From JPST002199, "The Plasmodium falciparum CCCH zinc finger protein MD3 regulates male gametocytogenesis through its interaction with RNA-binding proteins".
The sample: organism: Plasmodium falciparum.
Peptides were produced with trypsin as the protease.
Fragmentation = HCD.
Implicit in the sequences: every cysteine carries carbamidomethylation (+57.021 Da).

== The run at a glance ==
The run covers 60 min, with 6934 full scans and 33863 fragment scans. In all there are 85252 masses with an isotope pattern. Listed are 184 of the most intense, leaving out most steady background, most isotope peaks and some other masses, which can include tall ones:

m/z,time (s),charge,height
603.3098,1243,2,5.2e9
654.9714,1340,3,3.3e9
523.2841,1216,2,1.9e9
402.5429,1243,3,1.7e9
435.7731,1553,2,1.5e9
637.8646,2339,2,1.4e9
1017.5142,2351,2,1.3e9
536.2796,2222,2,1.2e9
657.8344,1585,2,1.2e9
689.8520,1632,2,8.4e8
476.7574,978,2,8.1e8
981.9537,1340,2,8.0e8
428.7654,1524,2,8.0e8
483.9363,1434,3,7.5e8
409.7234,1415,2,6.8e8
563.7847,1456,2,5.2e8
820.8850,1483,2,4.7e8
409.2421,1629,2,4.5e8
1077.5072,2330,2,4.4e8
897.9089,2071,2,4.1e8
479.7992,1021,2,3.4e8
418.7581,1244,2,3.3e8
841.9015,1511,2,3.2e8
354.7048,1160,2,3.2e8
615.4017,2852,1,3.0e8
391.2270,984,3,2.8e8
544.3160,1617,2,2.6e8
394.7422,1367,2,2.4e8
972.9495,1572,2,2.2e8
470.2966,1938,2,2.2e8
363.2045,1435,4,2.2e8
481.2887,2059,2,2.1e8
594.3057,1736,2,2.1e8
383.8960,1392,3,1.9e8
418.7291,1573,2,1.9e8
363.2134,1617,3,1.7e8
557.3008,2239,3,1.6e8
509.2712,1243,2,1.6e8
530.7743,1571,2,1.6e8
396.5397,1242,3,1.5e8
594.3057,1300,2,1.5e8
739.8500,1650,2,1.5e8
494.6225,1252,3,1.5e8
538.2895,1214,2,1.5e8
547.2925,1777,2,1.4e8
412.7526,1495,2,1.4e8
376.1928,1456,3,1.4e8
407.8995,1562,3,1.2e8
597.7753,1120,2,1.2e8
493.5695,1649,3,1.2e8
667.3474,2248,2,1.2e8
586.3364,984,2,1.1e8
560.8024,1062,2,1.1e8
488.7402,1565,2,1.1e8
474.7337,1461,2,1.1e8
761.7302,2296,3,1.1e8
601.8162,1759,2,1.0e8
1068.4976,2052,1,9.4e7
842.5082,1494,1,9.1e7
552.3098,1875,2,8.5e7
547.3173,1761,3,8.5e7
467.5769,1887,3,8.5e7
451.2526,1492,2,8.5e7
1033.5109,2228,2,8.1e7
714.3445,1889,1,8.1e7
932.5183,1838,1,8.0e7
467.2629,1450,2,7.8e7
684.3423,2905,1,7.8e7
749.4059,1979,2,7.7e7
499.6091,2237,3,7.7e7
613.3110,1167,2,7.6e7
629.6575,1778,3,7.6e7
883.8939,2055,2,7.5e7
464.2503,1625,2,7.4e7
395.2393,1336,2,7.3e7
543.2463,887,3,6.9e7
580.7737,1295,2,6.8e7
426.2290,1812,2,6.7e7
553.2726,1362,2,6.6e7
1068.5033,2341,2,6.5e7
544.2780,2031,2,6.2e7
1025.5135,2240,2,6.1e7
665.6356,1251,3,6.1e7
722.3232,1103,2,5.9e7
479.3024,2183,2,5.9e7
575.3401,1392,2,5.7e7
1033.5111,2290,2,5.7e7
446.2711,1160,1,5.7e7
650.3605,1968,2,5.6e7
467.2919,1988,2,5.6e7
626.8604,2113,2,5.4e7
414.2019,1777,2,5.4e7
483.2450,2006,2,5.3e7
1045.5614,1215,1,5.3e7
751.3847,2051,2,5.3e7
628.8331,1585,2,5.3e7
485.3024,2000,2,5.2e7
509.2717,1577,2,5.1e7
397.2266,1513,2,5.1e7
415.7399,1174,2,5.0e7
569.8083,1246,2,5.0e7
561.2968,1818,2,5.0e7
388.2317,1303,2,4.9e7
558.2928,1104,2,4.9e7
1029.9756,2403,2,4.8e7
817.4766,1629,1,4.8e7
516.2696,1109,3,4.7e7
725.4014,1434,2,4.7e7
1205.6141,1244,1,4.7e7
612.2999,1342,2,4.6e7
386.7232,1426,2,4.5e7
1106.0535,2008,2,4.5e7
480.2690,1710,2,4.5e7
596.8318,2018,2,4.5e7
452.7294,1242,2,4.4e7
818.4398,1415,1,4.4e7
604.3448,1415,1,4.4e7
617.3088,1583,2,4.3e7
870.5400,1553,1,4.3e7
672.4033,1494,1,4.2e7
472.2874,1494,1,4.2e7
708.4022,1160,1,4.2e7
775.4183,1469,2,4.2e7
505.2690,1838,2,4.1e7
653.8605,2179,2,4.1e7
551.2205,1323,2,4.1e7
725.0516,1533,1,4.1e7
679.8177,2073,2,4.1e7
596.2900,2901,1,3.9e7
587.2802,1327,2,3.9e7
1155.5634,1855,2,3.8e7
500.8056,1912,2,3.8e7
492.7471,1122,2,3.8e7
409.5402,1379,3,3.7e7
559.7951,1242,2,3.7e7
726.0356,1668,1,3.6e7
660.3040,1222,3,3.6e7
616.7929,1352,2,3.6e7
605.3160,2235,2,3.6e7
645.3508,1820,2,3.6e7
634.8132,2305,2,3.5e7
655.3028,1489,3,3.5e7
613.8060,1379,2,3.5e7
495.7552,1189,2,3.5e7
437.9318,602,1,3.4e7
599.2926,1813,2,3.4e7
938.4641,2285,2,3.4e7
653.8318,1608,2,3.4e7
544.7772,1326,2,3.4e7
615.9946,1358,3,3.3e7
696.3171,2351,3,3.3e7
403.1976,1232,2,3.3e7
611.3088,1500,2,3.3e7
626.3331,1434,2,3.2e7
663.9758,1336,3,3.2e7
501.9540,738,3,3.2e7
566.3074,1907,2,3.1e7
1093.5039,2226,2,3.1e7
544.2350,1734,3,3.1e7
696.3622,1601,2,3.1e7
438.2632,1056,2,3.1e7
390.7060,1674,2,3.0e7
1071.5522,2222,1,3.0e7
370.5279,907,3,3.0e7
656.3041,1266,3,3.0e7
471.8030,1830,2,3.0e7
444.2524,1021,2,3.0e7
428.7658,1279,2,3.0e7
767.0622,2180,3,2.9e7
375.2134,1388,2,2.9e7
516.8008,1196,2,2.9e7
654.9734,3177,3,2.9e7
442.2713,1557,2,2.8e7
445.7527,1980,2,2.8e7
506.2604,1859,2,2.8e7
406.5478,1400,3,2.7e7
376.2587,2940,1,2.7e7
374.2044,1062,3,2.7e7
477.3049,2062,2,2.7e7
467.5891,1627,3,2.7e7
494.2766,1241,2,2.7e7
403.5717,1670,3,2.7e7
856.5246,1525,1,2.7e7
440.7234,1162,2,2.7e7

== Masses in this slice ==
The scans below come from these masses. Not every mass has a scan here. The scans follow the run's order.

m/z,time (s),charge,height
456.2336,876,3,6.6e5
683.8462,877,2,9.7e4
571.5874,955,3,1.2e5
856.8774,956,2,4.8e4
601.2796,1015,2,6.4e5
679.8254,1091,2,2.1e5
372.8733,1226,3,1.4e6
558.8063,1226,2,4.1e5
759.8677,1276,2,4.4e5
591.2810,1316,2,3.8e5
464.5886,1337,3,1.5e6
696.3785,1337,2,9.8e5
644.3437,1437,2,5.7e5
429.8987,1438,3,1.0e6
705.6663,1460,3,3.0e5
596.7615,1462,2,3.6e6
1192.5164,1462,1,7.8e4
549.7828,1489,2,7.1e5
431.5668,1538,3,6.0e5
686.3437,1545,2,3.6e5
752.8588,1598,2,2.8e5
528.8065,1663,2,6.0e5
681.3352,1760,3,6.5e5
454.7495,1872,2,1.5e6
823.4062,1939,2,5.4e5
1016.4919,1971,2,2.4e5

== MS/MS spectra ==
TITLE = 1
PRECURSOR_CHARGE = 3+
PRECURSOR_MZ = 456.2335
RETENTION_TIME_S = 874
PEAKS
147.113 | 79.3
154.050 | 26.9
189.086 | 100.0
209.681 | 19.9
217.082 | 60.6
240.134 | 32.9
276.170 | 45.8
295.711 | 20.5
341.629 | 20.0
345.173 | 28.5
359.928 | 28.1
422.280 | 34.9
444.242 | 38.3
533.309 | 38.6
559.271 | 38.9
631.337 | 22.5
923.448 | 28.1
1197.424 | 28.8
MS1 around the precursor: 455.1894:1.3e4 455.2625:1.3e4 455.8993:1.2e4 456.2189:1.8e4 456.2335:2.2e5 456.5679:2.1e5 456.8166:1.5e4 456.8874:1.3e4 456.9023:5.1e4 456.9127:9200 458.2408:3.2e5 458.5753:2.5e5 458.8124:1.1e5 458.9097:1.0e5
Peak identities:
ion	m/z
y1	147.113
a2	189.086
b2	217.082
int FK	276.170
b3	345.173
y3	422.280
b4	444.242
y4-NH3	533.309
b5	559.271
y10-H2O++	631.337
y7	923.448
Assignment: SEKVDEEQFKK (confidence 0.99)

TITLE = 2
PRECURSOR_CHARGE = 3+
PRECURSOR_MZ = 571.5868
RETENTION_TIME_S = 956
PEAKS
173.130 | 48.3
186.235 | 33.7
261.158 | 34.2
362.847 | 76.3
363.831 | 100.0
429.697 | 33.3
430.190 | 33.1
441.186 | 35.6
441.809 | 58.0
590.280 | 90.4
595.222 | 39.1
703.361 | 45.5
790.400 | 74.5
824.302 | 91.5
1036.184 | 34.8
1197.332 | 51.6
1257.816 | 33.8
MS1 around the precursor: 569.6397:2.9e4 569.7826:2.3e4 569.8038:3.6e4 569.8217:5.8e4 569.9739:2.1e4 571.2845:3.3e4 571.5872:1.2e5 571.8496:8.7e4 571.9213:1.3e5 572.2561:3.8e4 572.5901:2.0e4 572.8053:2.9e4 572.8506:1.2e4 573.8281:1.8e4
Peak identities:
ion	m/z
y2	261.158
y5	590.280
y6	703.361
y7	790.400
b7	824.302
Assignment: NDNHDNNVSIAEENK (confidence 0.90)

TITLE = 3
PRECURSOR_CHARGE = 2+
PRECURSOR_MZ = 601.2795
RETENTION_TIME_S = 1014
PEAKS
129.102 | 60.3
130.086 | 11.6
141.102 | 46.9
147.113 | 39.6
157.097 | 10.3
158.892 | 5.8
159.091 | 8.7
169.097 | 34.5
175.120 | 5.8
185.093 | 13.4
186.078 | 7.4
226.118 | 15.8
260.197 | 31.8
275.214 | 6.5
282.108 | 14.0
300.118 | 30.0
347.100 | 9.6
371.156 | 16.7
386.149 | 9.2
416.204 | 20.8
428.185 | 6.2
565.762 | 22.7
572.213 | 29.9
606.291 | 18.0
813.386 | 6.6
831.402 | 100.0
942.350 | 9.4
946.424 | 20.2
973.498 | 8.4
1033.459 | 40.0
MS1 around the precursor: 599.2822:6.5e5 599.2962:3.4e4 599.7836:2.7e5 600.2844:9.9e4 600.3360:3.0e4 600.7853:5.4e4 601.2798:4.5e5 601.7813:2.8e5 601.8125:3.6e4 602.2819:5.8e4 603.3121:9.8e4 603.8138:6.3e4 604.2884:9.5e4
Peak identities:
ion	m/z
y1-H2O	129.102
y1-NH3	130.086
a2	141.102
y1	147.113
int PS-CO	157.097
b2	169.097
int PS	185.093
int PQ	226.118
y2	260.197
int PSD-H2O	282.108
int PSD	300.118
int CAD	347.100
b4	371.156
int PQC	386.149
y7++	416.204
y10++	565.762
int PQCAD	572.213
y5	606.291
y7-H2O	813.386
y7	831.402
b9	942.350
y8	946.424
y9	1033.459
Assignment: APSDPQCADIK (confidence 0.99)

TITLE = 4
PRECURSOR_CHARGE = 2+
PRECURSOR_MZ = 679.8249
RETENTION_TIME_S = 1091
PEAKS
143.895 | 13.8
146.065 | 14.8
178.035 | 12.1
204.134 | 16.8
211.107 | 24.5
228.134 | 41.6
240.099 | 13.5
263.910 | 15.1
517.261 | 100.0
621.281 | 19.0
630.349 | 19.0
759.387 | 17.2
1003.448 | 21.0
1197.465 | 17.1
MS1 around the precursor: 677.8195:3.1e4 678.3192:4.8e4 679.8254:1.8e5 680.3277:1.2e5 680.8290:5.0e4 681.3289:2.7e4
Peak identities:
ion	m/z
y2	204.134
b2-NH3	211.107
b2	228.134
y5	517.261
y11-H2O++	621.281
y6	630.349
y7	759.387
y9	1003.448
Assignment: VQQDEELPSEGK (confidence 0.99)

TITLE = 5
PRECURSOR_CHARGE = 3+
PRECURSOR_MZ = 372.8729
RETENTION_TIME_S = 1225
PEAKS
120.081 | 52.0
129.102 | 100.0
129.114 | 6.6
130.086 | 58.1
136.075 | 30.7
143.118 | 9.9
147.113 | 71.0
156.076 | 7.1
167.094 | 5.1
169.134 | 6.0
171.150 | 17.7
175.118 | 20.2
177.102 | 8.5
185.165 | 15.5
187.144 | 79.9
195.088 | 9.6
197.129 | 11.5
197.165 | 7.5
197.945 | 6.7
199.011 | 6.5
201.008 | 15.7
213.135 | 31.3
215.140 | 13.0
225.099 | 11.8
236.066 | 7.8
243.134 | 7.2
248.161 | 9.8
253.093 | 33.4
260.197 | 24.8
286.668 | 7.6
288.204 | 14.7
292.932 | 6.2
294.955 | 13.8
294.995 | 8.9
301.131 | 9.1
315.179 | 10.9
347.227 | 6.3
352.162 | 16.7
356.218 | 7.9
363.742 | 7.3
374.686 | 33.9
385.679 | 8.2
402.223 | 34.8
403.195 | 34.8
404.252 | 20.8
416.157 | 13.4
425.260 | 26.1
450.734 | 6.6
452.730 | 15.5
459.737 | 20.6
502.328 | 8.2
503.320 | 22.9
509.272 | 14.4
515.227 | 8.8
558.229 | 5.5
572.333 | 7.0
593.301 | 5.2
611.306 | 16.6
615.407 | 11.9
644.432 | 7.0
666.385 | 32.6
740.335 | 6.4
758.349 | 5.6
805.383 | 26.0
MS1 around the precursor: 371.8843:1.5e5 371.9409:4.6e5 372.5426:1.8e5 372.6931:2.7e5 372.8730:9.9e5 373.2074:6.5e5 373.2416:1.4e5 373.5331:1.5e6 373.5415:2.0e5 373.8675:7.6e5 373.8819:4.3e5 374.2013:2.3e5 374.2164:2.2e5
Peak identities:
ion	m/z
y1-H2O	129.102
y1-NH3	130.086
imm(Y)	136.075
y1	147.113
a2	171.150
y2	260.197
y3	347.227
int VDH	352.162
y7++	402.223
y4	404.252
int DHY	416.157
y8-H2O++	450.734
y8++	459.737
y5	503.320
y9++	509.272
int VDHY	515.227
y6	666.385
Assignment: VVDHYVGSLK (confidence 0.99)

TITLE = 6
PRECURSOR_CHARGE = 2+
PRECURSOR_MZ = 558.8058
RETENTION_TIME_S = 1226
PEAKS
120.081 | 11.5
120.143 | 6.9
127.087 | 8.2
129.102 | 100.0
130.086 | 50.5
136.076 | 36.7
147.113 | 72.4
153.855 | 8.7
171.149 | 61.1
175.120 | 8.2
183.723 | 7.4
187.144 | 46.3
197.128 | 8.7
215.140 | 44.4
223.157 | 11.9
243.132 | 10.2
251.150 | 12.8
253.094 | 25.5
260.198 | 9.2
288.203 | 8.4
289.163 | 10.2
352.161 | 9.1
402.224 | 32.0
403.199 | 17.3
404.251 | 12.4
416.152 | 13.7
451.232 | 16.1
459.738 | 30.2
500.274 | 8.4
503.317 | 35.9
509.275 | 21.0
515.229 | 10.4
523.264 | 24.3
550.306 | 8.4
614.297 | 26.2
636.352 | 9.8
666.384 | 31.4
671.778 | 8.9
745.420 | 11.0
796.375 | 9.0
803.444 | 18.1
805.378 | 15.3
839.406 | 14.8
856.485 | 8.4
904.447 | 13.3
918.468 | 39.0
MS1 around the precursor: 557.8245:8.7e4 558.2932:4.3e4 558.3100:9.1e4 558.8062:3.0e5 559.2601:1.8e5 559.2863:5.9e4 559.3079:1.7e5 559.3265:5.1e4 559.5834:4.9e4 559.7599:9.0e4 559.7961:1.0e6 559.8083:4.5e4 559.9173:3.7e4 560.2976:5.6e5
The same neutral mass as scan 5, in a different charge state and at about the same time. The peaks in common include that scan's y1, y2, y4, y5, y6, y7++, y8++ and y9++.
Peak identities:
ion	m/z
y1-H2O	129.102
y1-NH3	130.086
imm(Y)	136.076
y1	147.113
a2	171.149
int DH	253.094
y2	260.198
int VDH	352.161
y7++	402.224
y4	404.251
b4	451.232
y8++	459.738
y9-H2O++	500.274
y5	503.317
y9++	509.275
int VDHY	515.229
b5	614.297
y6	666.384
y7	803.444
b8-H2O	839.406
y8	918.468
Assignment: VVDHYVGSLK (confidence 0.99)

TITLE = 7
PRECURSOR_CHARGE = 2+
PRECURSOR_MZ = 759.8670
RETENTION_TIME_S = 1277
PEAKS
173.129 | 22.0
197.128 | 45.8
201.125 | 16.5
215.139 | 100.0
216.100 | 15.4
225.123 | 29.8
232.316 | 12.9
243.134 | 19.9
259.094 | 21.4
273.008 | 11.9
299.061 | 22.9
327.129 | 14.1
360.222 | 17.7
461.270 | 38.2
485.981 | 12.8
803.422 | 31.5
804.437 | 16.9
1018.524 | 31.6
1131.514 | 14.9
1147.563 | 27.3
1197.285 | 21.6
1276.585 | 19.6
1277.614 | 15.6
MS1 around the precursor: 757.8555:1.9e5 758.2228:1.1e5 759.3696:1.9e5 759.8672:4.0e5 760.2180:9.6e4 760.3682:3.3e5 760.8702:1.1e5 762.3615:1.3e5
Peak identities:
ion	m/z
a2	215.139
b2-H2O	225.123
b2	243.134
int EE	259.094
y3	360.222
y4	461.270
y7	803.422
y9	1018.524
y10	1147.563
y11	1276.585
Assignment: EIEESQNDITNVK (confidence 0.99)

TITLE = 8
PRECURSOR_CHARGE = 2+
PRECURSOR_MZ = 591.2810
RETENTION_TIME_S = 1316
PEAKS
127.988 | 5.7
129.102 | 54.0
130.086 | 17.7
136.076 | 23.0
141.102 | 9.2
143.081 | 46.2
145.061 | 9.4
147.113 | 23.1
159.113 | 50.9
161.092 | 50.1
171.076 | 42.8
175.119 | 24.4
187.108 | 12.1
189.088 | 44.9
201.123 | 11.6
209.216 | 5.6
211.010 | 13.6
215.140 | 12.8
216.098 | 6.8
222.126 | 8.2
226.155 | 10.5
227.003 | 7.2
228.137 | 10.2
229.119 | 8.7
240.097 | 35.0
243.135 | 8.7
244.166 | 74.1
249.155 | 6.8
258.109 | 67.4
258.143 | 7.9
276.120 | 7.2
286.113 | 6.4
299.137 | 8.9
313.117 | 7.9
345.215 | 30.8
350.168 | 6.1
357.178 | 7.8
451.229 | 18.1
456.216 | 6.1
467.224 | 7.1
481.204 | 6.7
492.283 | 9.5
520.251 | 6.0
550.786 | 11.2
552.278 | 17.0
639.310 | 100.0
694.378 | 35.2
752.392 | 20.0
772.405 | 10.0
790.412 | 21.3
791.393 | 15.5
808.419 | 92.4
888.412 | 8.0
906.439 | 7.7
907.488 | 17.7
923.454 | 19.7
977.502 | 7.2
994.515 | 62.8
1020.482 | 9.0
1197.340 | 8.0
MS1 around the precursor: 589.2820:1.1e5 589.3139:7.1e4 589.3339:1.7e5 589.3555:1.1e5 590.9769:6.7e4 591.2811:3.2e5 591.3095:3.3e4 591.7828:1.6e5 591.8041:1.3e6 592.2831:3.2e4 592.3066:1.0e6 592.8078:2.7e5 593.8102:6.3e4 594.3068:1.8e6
Peak identities:
ion	m/z
b2	145.061
y1	175.119
y3	451.229
y4	552.278
y5	639.310
y6	752.392
y8-NH3	906.439
y8	923.454
y9-NH3	1020.482
Assignment: GSNNGISTFER (confidence 0.99)

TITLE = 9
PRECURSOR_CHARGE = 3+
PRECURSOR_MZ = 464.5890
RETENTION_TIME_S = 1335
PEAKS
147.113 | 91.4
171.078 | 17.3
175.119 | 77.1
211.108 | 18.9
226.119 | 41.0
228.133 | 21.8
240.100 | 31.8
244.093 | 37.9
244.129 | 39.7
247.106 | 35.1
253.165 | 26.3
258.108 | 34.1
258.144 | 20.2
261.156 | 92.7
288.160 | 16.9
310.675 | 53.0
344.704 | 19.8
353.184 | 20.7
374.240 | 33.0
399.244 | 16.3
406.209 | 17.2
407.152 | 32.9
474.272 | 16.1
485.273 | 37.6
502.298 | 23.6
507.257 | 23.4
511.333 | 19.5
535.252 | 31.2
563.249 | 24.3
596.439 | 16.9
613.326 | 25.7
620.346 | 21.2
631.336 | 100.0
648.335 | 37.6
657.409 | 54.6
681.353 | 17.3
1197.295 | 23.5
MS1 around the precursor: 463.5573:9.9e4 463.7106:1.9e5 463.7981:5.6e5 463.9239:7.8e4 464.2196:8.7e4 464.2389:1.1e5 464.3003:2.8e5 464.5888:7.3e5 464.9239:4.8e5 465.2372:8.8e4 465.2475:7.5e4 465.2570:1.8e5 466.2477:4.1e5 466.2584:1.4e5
Peak identities:
ion	m/z
y1	147.113
y2-NH3	244.129
y2	261.156
y3	374.240
b4	485.273
y4	502.298
int KNEY	535.252
y5-H2O	613.326
y5	631.336
b5	648.335
Assignment: IKNEYIEQINK (confidence 0.99)

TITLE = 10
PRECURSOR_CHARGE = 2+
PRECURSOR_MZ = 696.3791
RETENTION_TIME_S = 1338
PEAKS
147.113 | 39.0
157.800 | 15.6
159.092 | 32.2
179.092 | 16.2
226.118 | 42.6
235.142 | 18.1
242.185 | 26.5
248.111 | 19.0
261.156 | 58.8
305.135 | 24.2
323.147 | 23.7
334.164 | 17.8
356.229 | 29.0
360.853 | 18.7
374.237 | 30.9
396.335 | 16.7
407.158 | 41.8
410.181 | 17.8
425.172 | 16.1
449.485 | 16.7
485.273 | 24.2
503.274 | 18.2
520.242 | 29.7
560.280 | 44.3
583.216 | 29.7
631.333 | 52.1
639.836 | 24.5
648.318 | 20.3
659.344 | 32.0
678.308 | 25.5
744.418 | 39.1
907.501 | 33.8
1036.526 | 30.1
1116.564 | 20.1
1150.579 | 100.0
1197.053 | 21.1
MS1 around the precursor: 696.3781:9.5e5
Same neutral mass as scan 9, in a different charge state and at about the same time. Recurring here: scan 9's b4, y1, y2, y3 and y5.
Peak identities:
ion	m/z
y1	147.113
b2	242.185
y2	261.156
b3	356.229
y3	374.237
int NEY	407.158
b4	485.273
int NEYI	520.242
y5	631.333
y10++	639.836
y6	744.418
y7	907.501
y8	1036.526
y9	1150.579
Assignment: IKNEYIEQINK (confidence 0.99)

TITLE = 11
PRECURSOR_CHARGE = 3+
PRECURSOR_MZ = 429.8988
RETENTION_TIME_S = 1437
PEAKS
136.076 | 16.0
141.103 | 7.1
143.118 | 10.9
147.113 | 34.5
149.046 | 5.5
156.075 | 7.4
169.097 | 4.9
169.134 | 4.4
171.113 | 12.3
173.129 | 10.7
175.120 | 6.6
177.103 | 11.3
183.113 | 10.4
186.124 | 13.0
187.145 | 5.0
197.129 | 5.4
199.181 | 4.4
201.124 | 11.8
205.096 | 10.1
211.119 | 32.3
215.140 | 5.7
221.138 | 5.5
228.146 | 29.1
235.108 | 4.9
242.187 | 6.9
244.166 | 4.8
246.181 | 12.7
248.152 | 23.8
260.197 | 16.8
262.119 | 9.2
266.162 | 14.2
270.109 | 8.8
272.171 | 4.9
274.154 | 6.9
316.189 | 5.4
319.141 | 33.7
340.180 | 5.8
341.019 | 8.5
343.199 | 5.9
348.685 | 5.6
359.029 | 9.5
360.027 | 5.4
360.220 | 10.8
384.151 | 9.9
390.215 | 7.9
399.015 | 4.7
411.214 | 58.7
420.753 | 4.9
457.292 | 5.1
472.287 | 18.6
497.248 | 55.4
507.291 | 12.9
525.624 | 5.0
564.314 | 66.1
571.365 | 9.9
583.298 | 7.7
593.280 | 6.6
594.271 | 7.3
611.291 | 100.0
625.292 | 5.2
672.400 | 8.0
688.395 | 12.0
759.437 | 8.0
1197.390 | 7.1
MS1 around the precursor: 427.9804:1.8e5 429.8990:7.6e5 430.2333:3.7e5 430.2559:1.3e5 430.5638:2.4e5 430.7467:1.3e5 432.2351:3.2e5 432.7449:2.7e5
Peak identities:
ion	m/z
int IG-CO	143.118
y1	147.113
int IG	171.113
int GF-CO	177.103
int GF	205.096
b2-NH3	211.119
b2	228.146
y2	246.181
int FN	262.119
int PGD	270.109
int GFN	319.141
y3-NH3	343.199
int PGDN	384.151
b5	497.248
y4	507.291
y5	564.314
a6	583.298
b6-H2O	593.280
b6	611.291
Assignment: ARPGDNIGFNVK (confidence 0.99)

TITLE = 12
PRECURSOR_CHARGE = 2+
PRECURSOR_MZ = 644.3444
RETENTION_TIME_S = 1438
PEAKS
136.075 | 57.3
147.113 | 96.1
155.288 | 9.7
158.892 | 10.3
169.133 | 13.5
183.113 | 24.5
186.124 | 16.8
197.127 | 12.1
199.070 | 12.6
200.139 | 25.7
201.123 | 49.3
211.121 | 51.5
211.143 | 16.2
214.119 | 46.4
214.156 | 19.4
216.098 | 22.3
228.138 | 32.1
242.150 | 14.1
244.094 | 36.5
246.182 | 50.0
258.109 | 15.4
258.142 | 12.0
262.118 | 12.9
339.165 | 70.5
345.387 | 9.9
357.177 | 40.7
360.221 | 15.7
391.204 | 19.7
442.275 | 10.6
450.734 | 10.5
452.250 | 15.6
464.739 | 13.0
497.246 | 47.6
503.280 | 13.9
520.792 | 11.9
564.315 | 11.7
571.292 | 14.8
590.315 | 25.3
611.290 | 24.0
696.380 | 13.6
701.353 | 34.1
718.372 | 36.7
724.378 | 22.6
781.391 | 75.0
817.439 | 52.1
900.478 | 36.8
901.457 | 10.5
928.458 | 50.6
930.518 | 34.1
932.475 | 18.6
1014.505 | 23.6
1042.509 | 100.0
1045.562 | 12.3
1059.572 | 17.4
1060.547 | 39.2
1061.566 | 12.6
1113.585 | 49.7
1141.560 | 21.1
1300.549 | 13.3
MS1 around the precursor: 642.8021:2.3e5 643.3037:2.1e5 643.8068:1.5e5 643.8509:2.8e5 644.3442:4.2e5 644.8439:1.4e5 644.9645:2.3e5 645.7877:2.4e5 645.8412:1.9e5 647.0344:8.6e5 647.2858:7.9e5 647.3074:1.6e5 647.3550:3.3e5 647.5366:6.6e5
Same neutral mass as scan 11, in a different charge state and at about the same time. The peaks in common include scan 11's b5, b6, y1, y2 and y5.
Peak identities:
ion	m/z
y1	147.113
b2-NH3	211.121
y2	246.182
y3	360.221
b8++	391.204
b9++	464.739
b5	497.246
y5	564.315
b11++	571.292
b6	611.290
a7	696.380
b7	724.378
b8	781.391
b9	928.458
b10	1042.509
y10	1060.547
a11	1113.585
b11	1141.560
Assignment: ARPGDNIGFNVK (confidence 0.99)

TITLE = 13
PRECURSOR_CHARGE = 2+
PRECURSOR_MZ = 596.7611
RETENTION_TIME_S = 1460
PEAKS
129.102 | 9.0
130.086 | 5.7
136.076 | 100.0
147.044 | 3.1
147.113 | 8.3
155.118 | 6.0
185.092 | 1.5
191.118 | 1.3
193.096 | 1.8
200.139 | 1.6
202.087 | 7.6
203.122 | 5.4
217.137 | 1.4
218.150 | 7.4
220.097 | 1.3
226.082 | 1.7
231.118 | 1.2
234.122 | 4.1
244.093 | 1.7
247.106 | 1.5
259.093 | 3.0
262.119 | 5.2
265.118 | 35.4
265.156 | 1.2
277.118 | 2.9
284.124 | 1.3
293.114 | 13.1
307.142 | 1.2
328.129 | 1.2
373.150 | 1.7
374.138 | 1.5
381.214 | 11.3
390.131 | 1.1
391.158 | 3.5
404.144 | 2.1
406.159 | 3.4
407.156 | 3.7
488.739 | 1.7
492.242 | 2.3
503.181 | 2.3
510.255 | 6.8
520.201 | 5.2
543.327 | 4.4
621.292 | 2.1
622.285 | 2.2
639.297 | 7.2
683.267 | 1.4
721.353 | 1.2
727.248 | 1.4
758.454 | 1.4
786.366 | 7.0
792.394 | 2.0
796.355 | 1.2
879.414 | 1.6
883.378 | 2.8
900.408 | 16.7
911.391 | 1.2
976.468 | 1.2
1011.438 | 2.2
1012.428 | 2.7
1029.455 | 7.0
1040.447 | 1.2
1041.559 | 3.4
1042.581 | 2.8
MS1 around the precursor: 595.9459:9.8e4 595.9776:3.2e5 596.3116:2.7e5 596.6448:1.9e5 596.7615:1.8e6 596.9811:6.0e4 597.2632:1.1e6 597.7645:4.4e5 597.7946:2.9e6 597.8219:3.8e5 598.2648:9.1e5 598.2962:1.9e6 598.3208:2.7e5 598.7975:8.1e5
Peak identities:
ion	m/z
y1-H2O	129.102
y1-NH3	130.086
imm(Y)	136.076
y1	147.113
y2-H2O	200.139
y2	218.150
int EN-H2O	226.082
int NF-CO	234.122
int EN	244.093
int EE	259.093
int NF	262.119
a2	265.118
int FE	277.118
b2	293.114
int ENF-H2O	373.150
y3	381.214
b3-NH3	390.131
int ENF	391.158
int FEE	406.159
b3	407.156
y4-H2O	492.242
y4	510.255
int ENFE	520.201
y5-H2O	621.292
y5	639.297
b5	683.267
y6	786.366
y7-NH3	883.378
y7	900.408
y8-H2O	1011.438
y8-NH3	1012.428
y8	1029.455
Assignment: YENFEEYAK (confidence 0.99)

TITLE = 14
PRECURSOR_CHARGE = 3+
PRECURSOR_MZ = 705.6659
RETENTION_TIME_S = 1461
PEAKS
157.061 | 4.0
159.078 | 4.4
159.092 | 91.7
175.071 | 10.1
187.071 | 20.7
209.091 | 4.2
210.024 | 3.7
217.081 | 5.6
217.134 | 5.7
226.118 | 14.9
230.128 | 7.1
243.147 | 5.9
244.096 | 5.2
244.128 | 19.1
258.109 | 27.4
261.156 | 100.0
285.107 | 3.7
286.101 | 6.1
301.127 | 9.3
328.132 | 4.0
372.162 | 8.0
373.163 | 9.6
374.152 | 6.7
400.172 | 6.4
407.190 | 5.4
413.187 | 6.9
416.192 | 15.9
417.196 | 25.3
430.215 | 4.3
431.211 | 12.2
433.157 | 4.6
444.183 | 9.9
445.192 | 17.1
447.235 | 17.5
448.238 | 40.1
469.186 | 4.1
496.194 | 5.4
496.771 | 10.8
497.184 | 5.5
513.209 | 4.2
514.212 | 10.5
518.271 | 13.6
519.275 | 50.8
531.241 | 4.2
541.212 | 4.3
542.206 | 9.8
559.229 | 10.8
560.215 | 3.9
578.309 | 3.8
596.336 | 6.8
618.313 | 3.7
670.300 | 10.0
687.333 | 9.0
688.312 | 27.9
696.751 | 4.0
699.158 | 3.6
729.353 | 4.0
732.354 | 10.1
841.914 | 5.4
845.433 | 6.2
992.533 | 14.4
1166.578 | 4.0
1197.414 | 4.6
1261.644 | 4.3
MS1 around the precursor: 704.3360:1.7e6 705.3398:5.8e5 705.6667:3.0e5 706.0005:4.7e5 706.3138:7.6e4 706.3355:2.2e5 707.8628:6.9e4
Peak identities:
ion	m/z
b2-H2O	157.061
b2	175.071
y2-H2O	243.147
y2-NH3	244.128
y2	261.156
b3-H2O	286.101
b4	433.157
int SEEV	445.192
b5-H2O	514.212
y5	618.313
y6	732.354
y15++	841.914
y7	845.433
Assignment: SSEEVGEHTNSIINEDINK (confidence 0.90)

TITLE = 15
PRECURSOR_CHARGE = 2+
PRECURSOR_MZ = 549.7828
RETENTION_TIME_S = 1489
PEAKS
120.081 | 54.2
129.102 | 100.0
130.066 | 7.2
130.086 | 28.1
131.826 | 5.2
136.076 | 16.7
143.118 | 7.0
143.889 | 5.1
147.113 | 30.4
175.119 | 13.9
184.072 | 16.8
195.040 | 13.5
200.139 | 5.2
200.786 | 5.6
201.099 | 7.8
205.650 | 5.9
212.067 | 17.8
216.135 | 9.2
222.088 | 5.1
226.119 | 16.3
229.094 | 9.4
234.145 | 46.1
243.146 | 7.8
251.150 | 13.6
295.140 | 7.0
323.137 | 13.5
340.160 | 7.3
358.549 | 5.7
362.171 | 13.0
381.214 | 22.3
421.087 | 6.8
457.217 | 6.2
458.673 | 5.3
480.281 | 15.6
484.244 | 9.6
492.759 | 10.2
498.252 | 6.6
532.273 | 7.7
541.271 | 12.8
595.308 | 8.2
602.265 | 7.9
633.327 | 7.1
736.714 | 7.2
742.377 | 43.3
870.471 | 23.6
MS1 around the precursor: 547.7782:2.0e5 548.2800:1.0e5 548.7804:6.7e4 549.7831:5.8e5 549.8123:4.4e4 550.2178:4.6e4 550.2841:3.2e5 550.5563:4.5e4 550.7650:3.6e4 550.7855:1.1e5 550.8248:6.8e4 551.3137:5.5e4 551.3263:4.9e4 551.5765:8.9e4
Peak identities:
ion	m/z
imm(F)	120.081
y1-H2O	129.102
y1-NH3	130.086
y1	147.113
a2	201.099
b2-NH3	212.067
y2-H2O	216.135
b2	229.094
y2	234.145
int NK	243.146
b3-NH3	340.160
int FDV	362.171
y3	381.214
y4	480.281
y8-NH3++	484.244
y8++	492.759
precursor-NH3++	541.271
y5	595.308
y6	742.377
y7	870.471
Assignment: NNKFDVFSK (confidence 0.99)

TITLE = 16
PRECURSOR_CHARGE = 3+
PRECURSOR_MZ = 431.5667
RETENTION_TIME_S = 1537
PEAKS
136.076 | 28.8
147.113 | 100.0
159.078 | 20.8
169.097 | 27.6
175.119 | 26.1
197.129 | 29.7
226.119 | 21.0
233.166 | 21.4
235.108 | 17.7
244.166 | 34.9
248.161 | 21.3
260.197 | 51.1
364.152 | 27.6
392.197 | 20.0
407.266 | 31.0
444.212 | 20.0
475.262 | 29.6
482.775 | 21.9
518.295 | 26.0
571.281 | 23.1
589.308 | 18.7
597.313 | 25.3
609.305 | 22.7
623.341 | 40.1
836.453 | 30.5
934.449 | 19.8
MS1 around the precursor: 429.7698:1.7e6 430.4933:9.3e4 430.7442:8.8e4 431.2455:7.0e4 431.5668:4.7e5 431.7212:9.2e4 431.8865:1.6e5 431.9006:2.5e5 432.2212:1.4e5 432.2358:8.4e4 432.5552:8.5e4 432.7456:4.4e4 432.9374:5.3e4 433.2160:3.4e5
Peak identities:
ion	m/z
y1	147.113
y2	260.197
int SEF	364.152
y3	407.266
y8++	482.775
y4-H2O	518.295
b5	571.281
y10++	597.313
y5	623.341
y7	836.453
Assignment: VNDKNVSEFLK (confidence 0.99)

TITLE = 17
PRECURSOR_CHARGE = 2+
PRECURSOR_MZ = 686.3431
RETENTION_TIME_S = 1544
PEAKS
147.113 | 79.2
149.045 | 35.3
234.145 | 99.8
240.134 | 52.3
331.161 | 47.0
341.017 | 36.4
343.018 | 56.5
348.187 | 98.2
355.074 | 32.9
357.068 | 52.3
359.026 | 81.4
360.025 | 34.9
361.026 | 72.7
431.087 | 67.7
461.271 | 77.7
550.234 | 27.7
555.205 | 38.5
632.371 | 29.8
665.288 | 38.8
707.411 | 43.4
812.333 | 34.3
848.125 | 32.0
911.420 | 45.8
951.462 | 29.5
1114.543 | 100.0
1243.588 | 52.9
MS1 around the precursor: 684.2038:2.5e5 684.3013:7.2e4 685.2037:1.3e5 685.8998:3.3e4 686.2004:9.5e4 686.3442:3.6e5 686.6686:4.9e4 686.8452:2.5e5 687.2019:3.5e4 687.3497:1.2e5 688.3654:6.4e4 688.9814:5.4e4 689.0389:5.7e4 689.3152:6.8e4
Peak identities:
ion	m/z
y1	147.113
y2	234.145
b2-H2O	240.134
y3-NH3	331.161
y3	348.187
y4	461.271
b5	665.288
y6	707.411
b6	812.333
b7	911.420
y9	1114.543
y10	1243.588
Assignment: KEYEDFVLNSK (confidence 0.99)

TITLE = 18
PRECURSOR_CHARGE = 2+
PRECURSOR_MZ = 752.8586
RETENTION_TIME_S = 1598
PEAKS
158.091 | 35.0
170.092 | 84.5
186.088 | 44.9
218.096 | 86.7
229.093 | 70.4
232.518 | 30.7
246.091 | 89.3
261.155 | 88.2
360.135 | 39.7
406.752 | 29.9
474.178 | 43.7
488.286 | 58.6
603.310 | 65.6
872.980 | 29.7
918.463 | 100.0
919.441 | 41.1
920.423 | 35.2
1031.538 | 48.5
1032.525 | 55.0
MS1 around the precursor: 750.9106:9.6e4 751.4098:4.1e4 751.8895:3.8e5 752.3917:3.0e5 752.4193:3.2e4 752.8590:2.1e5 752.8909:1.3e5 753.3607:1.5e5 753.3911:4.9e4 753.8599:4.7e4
Peak identities:
ion	m/z
a2	218.096
int NN	229.093
b2	246.091
y2	261.155
b3	360.135
b4	474.178
y4	488.286
y5	603.310
y8	918.463
y9	1031.538
Assignment: NMNNIDSIDNINK (confidence 0.99)

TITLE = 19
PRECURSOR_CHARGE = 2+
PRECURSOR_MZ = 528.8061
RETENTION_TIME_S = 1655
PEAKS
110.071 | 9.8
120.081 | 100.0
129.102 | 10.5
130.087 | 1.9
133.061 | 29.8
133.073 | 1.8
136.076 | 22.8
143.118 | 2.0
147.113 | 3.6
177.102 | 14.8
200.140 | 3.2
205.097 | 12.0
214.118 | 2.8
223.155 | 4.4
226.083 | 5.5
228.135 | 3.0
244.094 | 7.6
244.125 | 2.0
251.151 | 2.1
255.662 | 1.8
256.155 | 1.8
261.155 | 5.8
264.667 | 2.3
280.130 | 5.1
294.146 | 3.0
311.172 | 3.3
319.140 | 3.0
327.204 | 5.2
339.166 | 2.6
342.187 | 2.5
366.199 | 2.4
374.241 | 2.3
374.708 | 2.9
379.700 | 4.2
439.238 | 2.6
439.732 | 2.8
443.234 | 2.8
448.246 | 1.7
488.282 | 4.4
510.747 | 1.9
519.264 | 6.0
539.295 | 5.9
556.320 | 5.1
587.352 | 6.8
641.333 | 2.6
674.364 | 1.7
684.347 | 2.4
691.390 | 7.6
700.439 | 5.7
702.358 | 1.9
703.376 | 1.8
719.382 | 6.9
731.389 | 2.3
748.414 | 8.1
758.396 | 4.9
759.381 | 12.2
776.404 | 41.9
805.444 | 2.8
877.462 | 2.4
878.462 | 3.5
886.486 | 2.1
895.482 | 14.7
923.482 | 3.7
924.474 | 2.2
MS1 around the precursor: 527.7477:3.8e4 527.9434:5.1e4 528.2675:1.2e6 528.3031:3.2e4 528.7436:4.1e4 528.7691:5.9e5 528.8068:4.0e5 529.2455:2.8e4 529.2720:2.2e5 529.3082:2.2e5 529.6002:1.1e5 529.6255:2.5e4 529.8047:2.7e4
Peak identities:
ion	m/z
y1-H2O	129.102
y1-NH3	130.087
y1	147.113
b2-H2O	226.083
b2	244.094
y2	261.155
b3-H2O	339.166
y3	374.241
y4	488.282
y5	587.352
y6	700.439
Assignment: ENIIVNINK (confidence 0.90)
Looks chimeric with: QGRTLYGFGG (2+, m/z 528.27): y2 133.061, y3 280.130, b3 342.187, b4 443.234, b5 556.320, b6 719.382, b7 776.404, b8 923.482

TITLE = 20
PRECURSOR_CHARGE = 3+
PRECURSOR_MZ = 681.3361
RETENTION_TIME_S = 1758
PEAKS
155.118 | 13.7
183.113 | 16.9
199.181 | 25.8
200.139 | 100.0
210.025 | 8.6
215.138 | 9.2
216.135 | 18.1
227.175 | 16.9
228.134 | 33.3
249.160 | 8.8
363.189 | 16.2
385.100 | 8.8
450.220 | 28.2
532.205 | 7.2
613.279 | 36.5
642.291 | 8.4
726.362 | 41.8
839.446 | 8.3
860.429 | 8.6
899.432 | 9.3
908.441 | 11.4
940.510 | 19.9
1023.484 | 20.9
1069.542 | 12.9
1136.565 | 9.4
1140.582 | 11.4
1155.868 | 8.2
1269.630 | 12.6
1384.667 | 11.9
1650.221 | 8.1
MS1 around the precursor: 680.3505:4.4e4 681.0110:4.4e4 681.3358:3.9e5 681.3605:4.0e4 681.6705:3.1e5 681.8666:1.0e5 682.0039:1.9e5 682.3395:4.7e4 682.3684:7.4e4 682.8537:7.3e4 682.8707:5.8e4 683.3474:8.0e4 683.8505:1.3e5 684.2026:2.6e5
Peak identities:
ion	m/z
int LI-CO	199.181
a2	200.139
int LT	215.138
int SK	216.135
int LI	227.175
b2	228.134
y3	363.189
y4	450.220
y5	613.279
y6	726.362
y7	839.446
y16-NH3++	899.432
y8	940.510
y9	1069.542
y10	1140.582
y11	1269.630
Assignment: NLTDSKNEAETLIYSSEK (confidence 0.99)

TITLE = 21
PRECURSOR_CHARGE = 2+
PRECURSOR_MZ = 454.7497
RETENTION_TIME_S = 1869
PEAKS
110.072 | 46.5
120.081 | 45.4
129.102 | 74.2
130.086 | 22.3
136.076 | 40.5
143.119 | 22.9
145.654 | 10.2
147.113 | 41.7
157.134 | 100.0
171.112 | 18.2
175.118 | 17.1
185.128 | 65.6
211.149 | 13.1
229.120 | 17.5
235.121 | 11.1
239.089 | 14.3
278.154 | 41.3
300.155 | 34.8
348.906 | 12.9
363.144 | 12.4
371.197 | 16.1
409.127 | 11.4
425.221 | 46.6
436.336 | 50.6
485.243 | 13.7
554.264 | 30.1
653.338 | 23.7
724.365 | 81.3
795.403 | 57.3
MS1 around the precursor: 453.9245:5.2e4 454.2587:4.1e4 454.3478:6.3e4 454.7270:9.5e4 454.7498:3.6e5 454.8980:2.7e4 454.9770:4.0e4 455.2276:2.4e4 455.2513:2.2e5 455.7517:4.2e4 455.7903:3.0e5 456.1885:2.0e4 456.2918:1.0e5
Peak identities:
ion	m/z
imm(F)	120.081
y1-H2O	129.102
y1-NH3	130.086
int AV-CO	143.119
y1	147.113
a2	157.134
int AV	171.112
b2	185.128
int VE	229.120
y2	278.154
int AVE	300.155
y3	425.221
y4	554.264
y5	653.338
y6	724.365
y7	795.403
Assignment: LAAVEFMK (confidence 0.99)

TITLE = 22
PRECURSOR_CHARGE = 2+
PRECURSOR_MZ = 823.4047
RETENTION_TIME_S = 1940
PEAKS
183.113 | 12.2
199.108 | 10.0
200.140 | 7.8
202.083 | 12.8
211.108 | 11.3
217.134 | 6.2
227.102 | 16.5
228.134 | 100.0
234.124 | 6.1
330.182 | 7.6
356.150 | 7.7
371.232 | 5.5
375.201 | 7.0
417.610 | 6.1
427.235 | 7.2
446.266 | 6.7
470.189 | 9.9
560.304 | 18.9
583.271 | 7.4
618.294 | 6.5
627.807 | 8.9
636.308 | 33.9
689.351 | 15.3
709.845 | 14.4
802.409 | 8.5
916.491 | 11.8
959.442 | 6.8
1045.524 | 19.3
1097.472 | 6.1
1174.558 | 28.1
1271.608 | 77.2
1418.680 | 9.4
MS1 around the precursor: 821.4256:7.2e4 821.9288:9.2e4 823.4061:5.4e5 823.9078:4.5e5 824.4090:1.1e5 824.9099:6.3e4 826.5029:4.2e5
Peak identities:
ion	m/z
int PE-CO	199.108
a2	200.140
b2-NH3	211.108
int PE	227.102
b2	228.134
y3-H2O	371.232
b3	375.201
y4	446.266
int PEEN	470.189
y5	560.304
int PEENL	583.271
y11-NH3++	627.807
y11++	636.308
y6	689.351
y12++	709.845
y9	1045.524
y10	1174.558
y11	1271.608
y12	1418.680
Assignment: LNFPEENLENGEIK (confidence 0.99)

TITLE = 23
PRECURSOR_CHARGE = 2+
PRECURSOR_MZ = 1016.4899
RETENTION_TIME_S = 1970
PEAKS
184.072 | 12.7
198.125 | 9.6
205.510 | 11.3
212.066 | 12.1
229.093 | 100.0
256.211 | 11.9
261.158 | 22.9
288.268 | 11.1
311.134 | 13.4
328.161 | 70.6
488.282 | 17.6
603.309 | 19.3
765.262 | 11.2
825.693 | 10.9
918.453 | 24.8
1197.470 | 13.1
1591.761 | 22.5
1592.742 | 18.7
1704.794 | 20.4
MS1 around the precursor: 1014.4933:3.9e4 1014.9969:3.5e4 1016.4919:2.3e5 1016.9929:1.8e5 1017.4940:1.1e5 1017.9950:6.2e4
Compared with scan 18, the neutral mass is about 527.26 Da heavier. The peaks in common include that scan's y2, y4, y5 and y8.
Peak identities:
ion	m/z
b2-NH3	212.066
b2	229.093
y2	261.158
b3-NH3	311.134
b3	328.161
y4	488.282
y5	603.309
y8	918.453
Assignment: NNVISNMNNIDSIDNINK (confidence 0.90)

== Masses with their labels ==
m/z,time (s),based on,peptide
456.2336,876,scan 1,SEKVDEEQFKK
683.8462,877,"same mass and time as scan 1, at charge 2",SEKVDEEQFKK
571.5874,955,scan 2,NDNHDNNVSIAEENK
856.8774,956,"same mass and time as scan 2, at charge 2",NDNHDNNVSIAEENK
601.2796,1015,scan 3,APSDPQCADIK
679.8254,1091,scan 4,VQQDEELPSEGK
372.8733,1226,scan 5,VVDHYVGSLK
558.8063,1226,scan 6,VVDHYVGSLK
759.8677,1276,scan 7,EIEESQNDITNVK
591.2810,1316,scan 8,GSNNGISTFER
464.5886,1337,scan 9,IKNEYIEQINK
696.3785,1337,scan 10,IKNEYIEQINK
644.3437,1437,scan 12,ARPGDNIGFNVK
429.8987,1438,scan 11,ARPGDNIGFNVK
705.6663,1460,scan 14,SSEEVGEHTNSIINEDINK
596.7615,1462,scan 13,YENFEEYAK
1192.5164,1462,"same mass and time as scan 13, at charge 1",YENFEEYAK
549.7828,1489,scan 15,NNKFDVFSK
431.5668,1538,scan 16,VNDKNVSEFLK
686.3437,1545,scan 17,KEYEDFVLNSK
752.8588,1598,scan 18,NMNNIDSIDNINK
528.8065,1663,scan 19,ENIIVNINK
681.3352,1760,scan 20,NLTDSKNEAETLIYSSEK
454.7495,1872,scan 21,LAAVEFMK
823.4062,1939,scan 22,LNFPEENLENGEIK
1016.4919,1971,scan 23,NNVISNMNNIDSIDNINK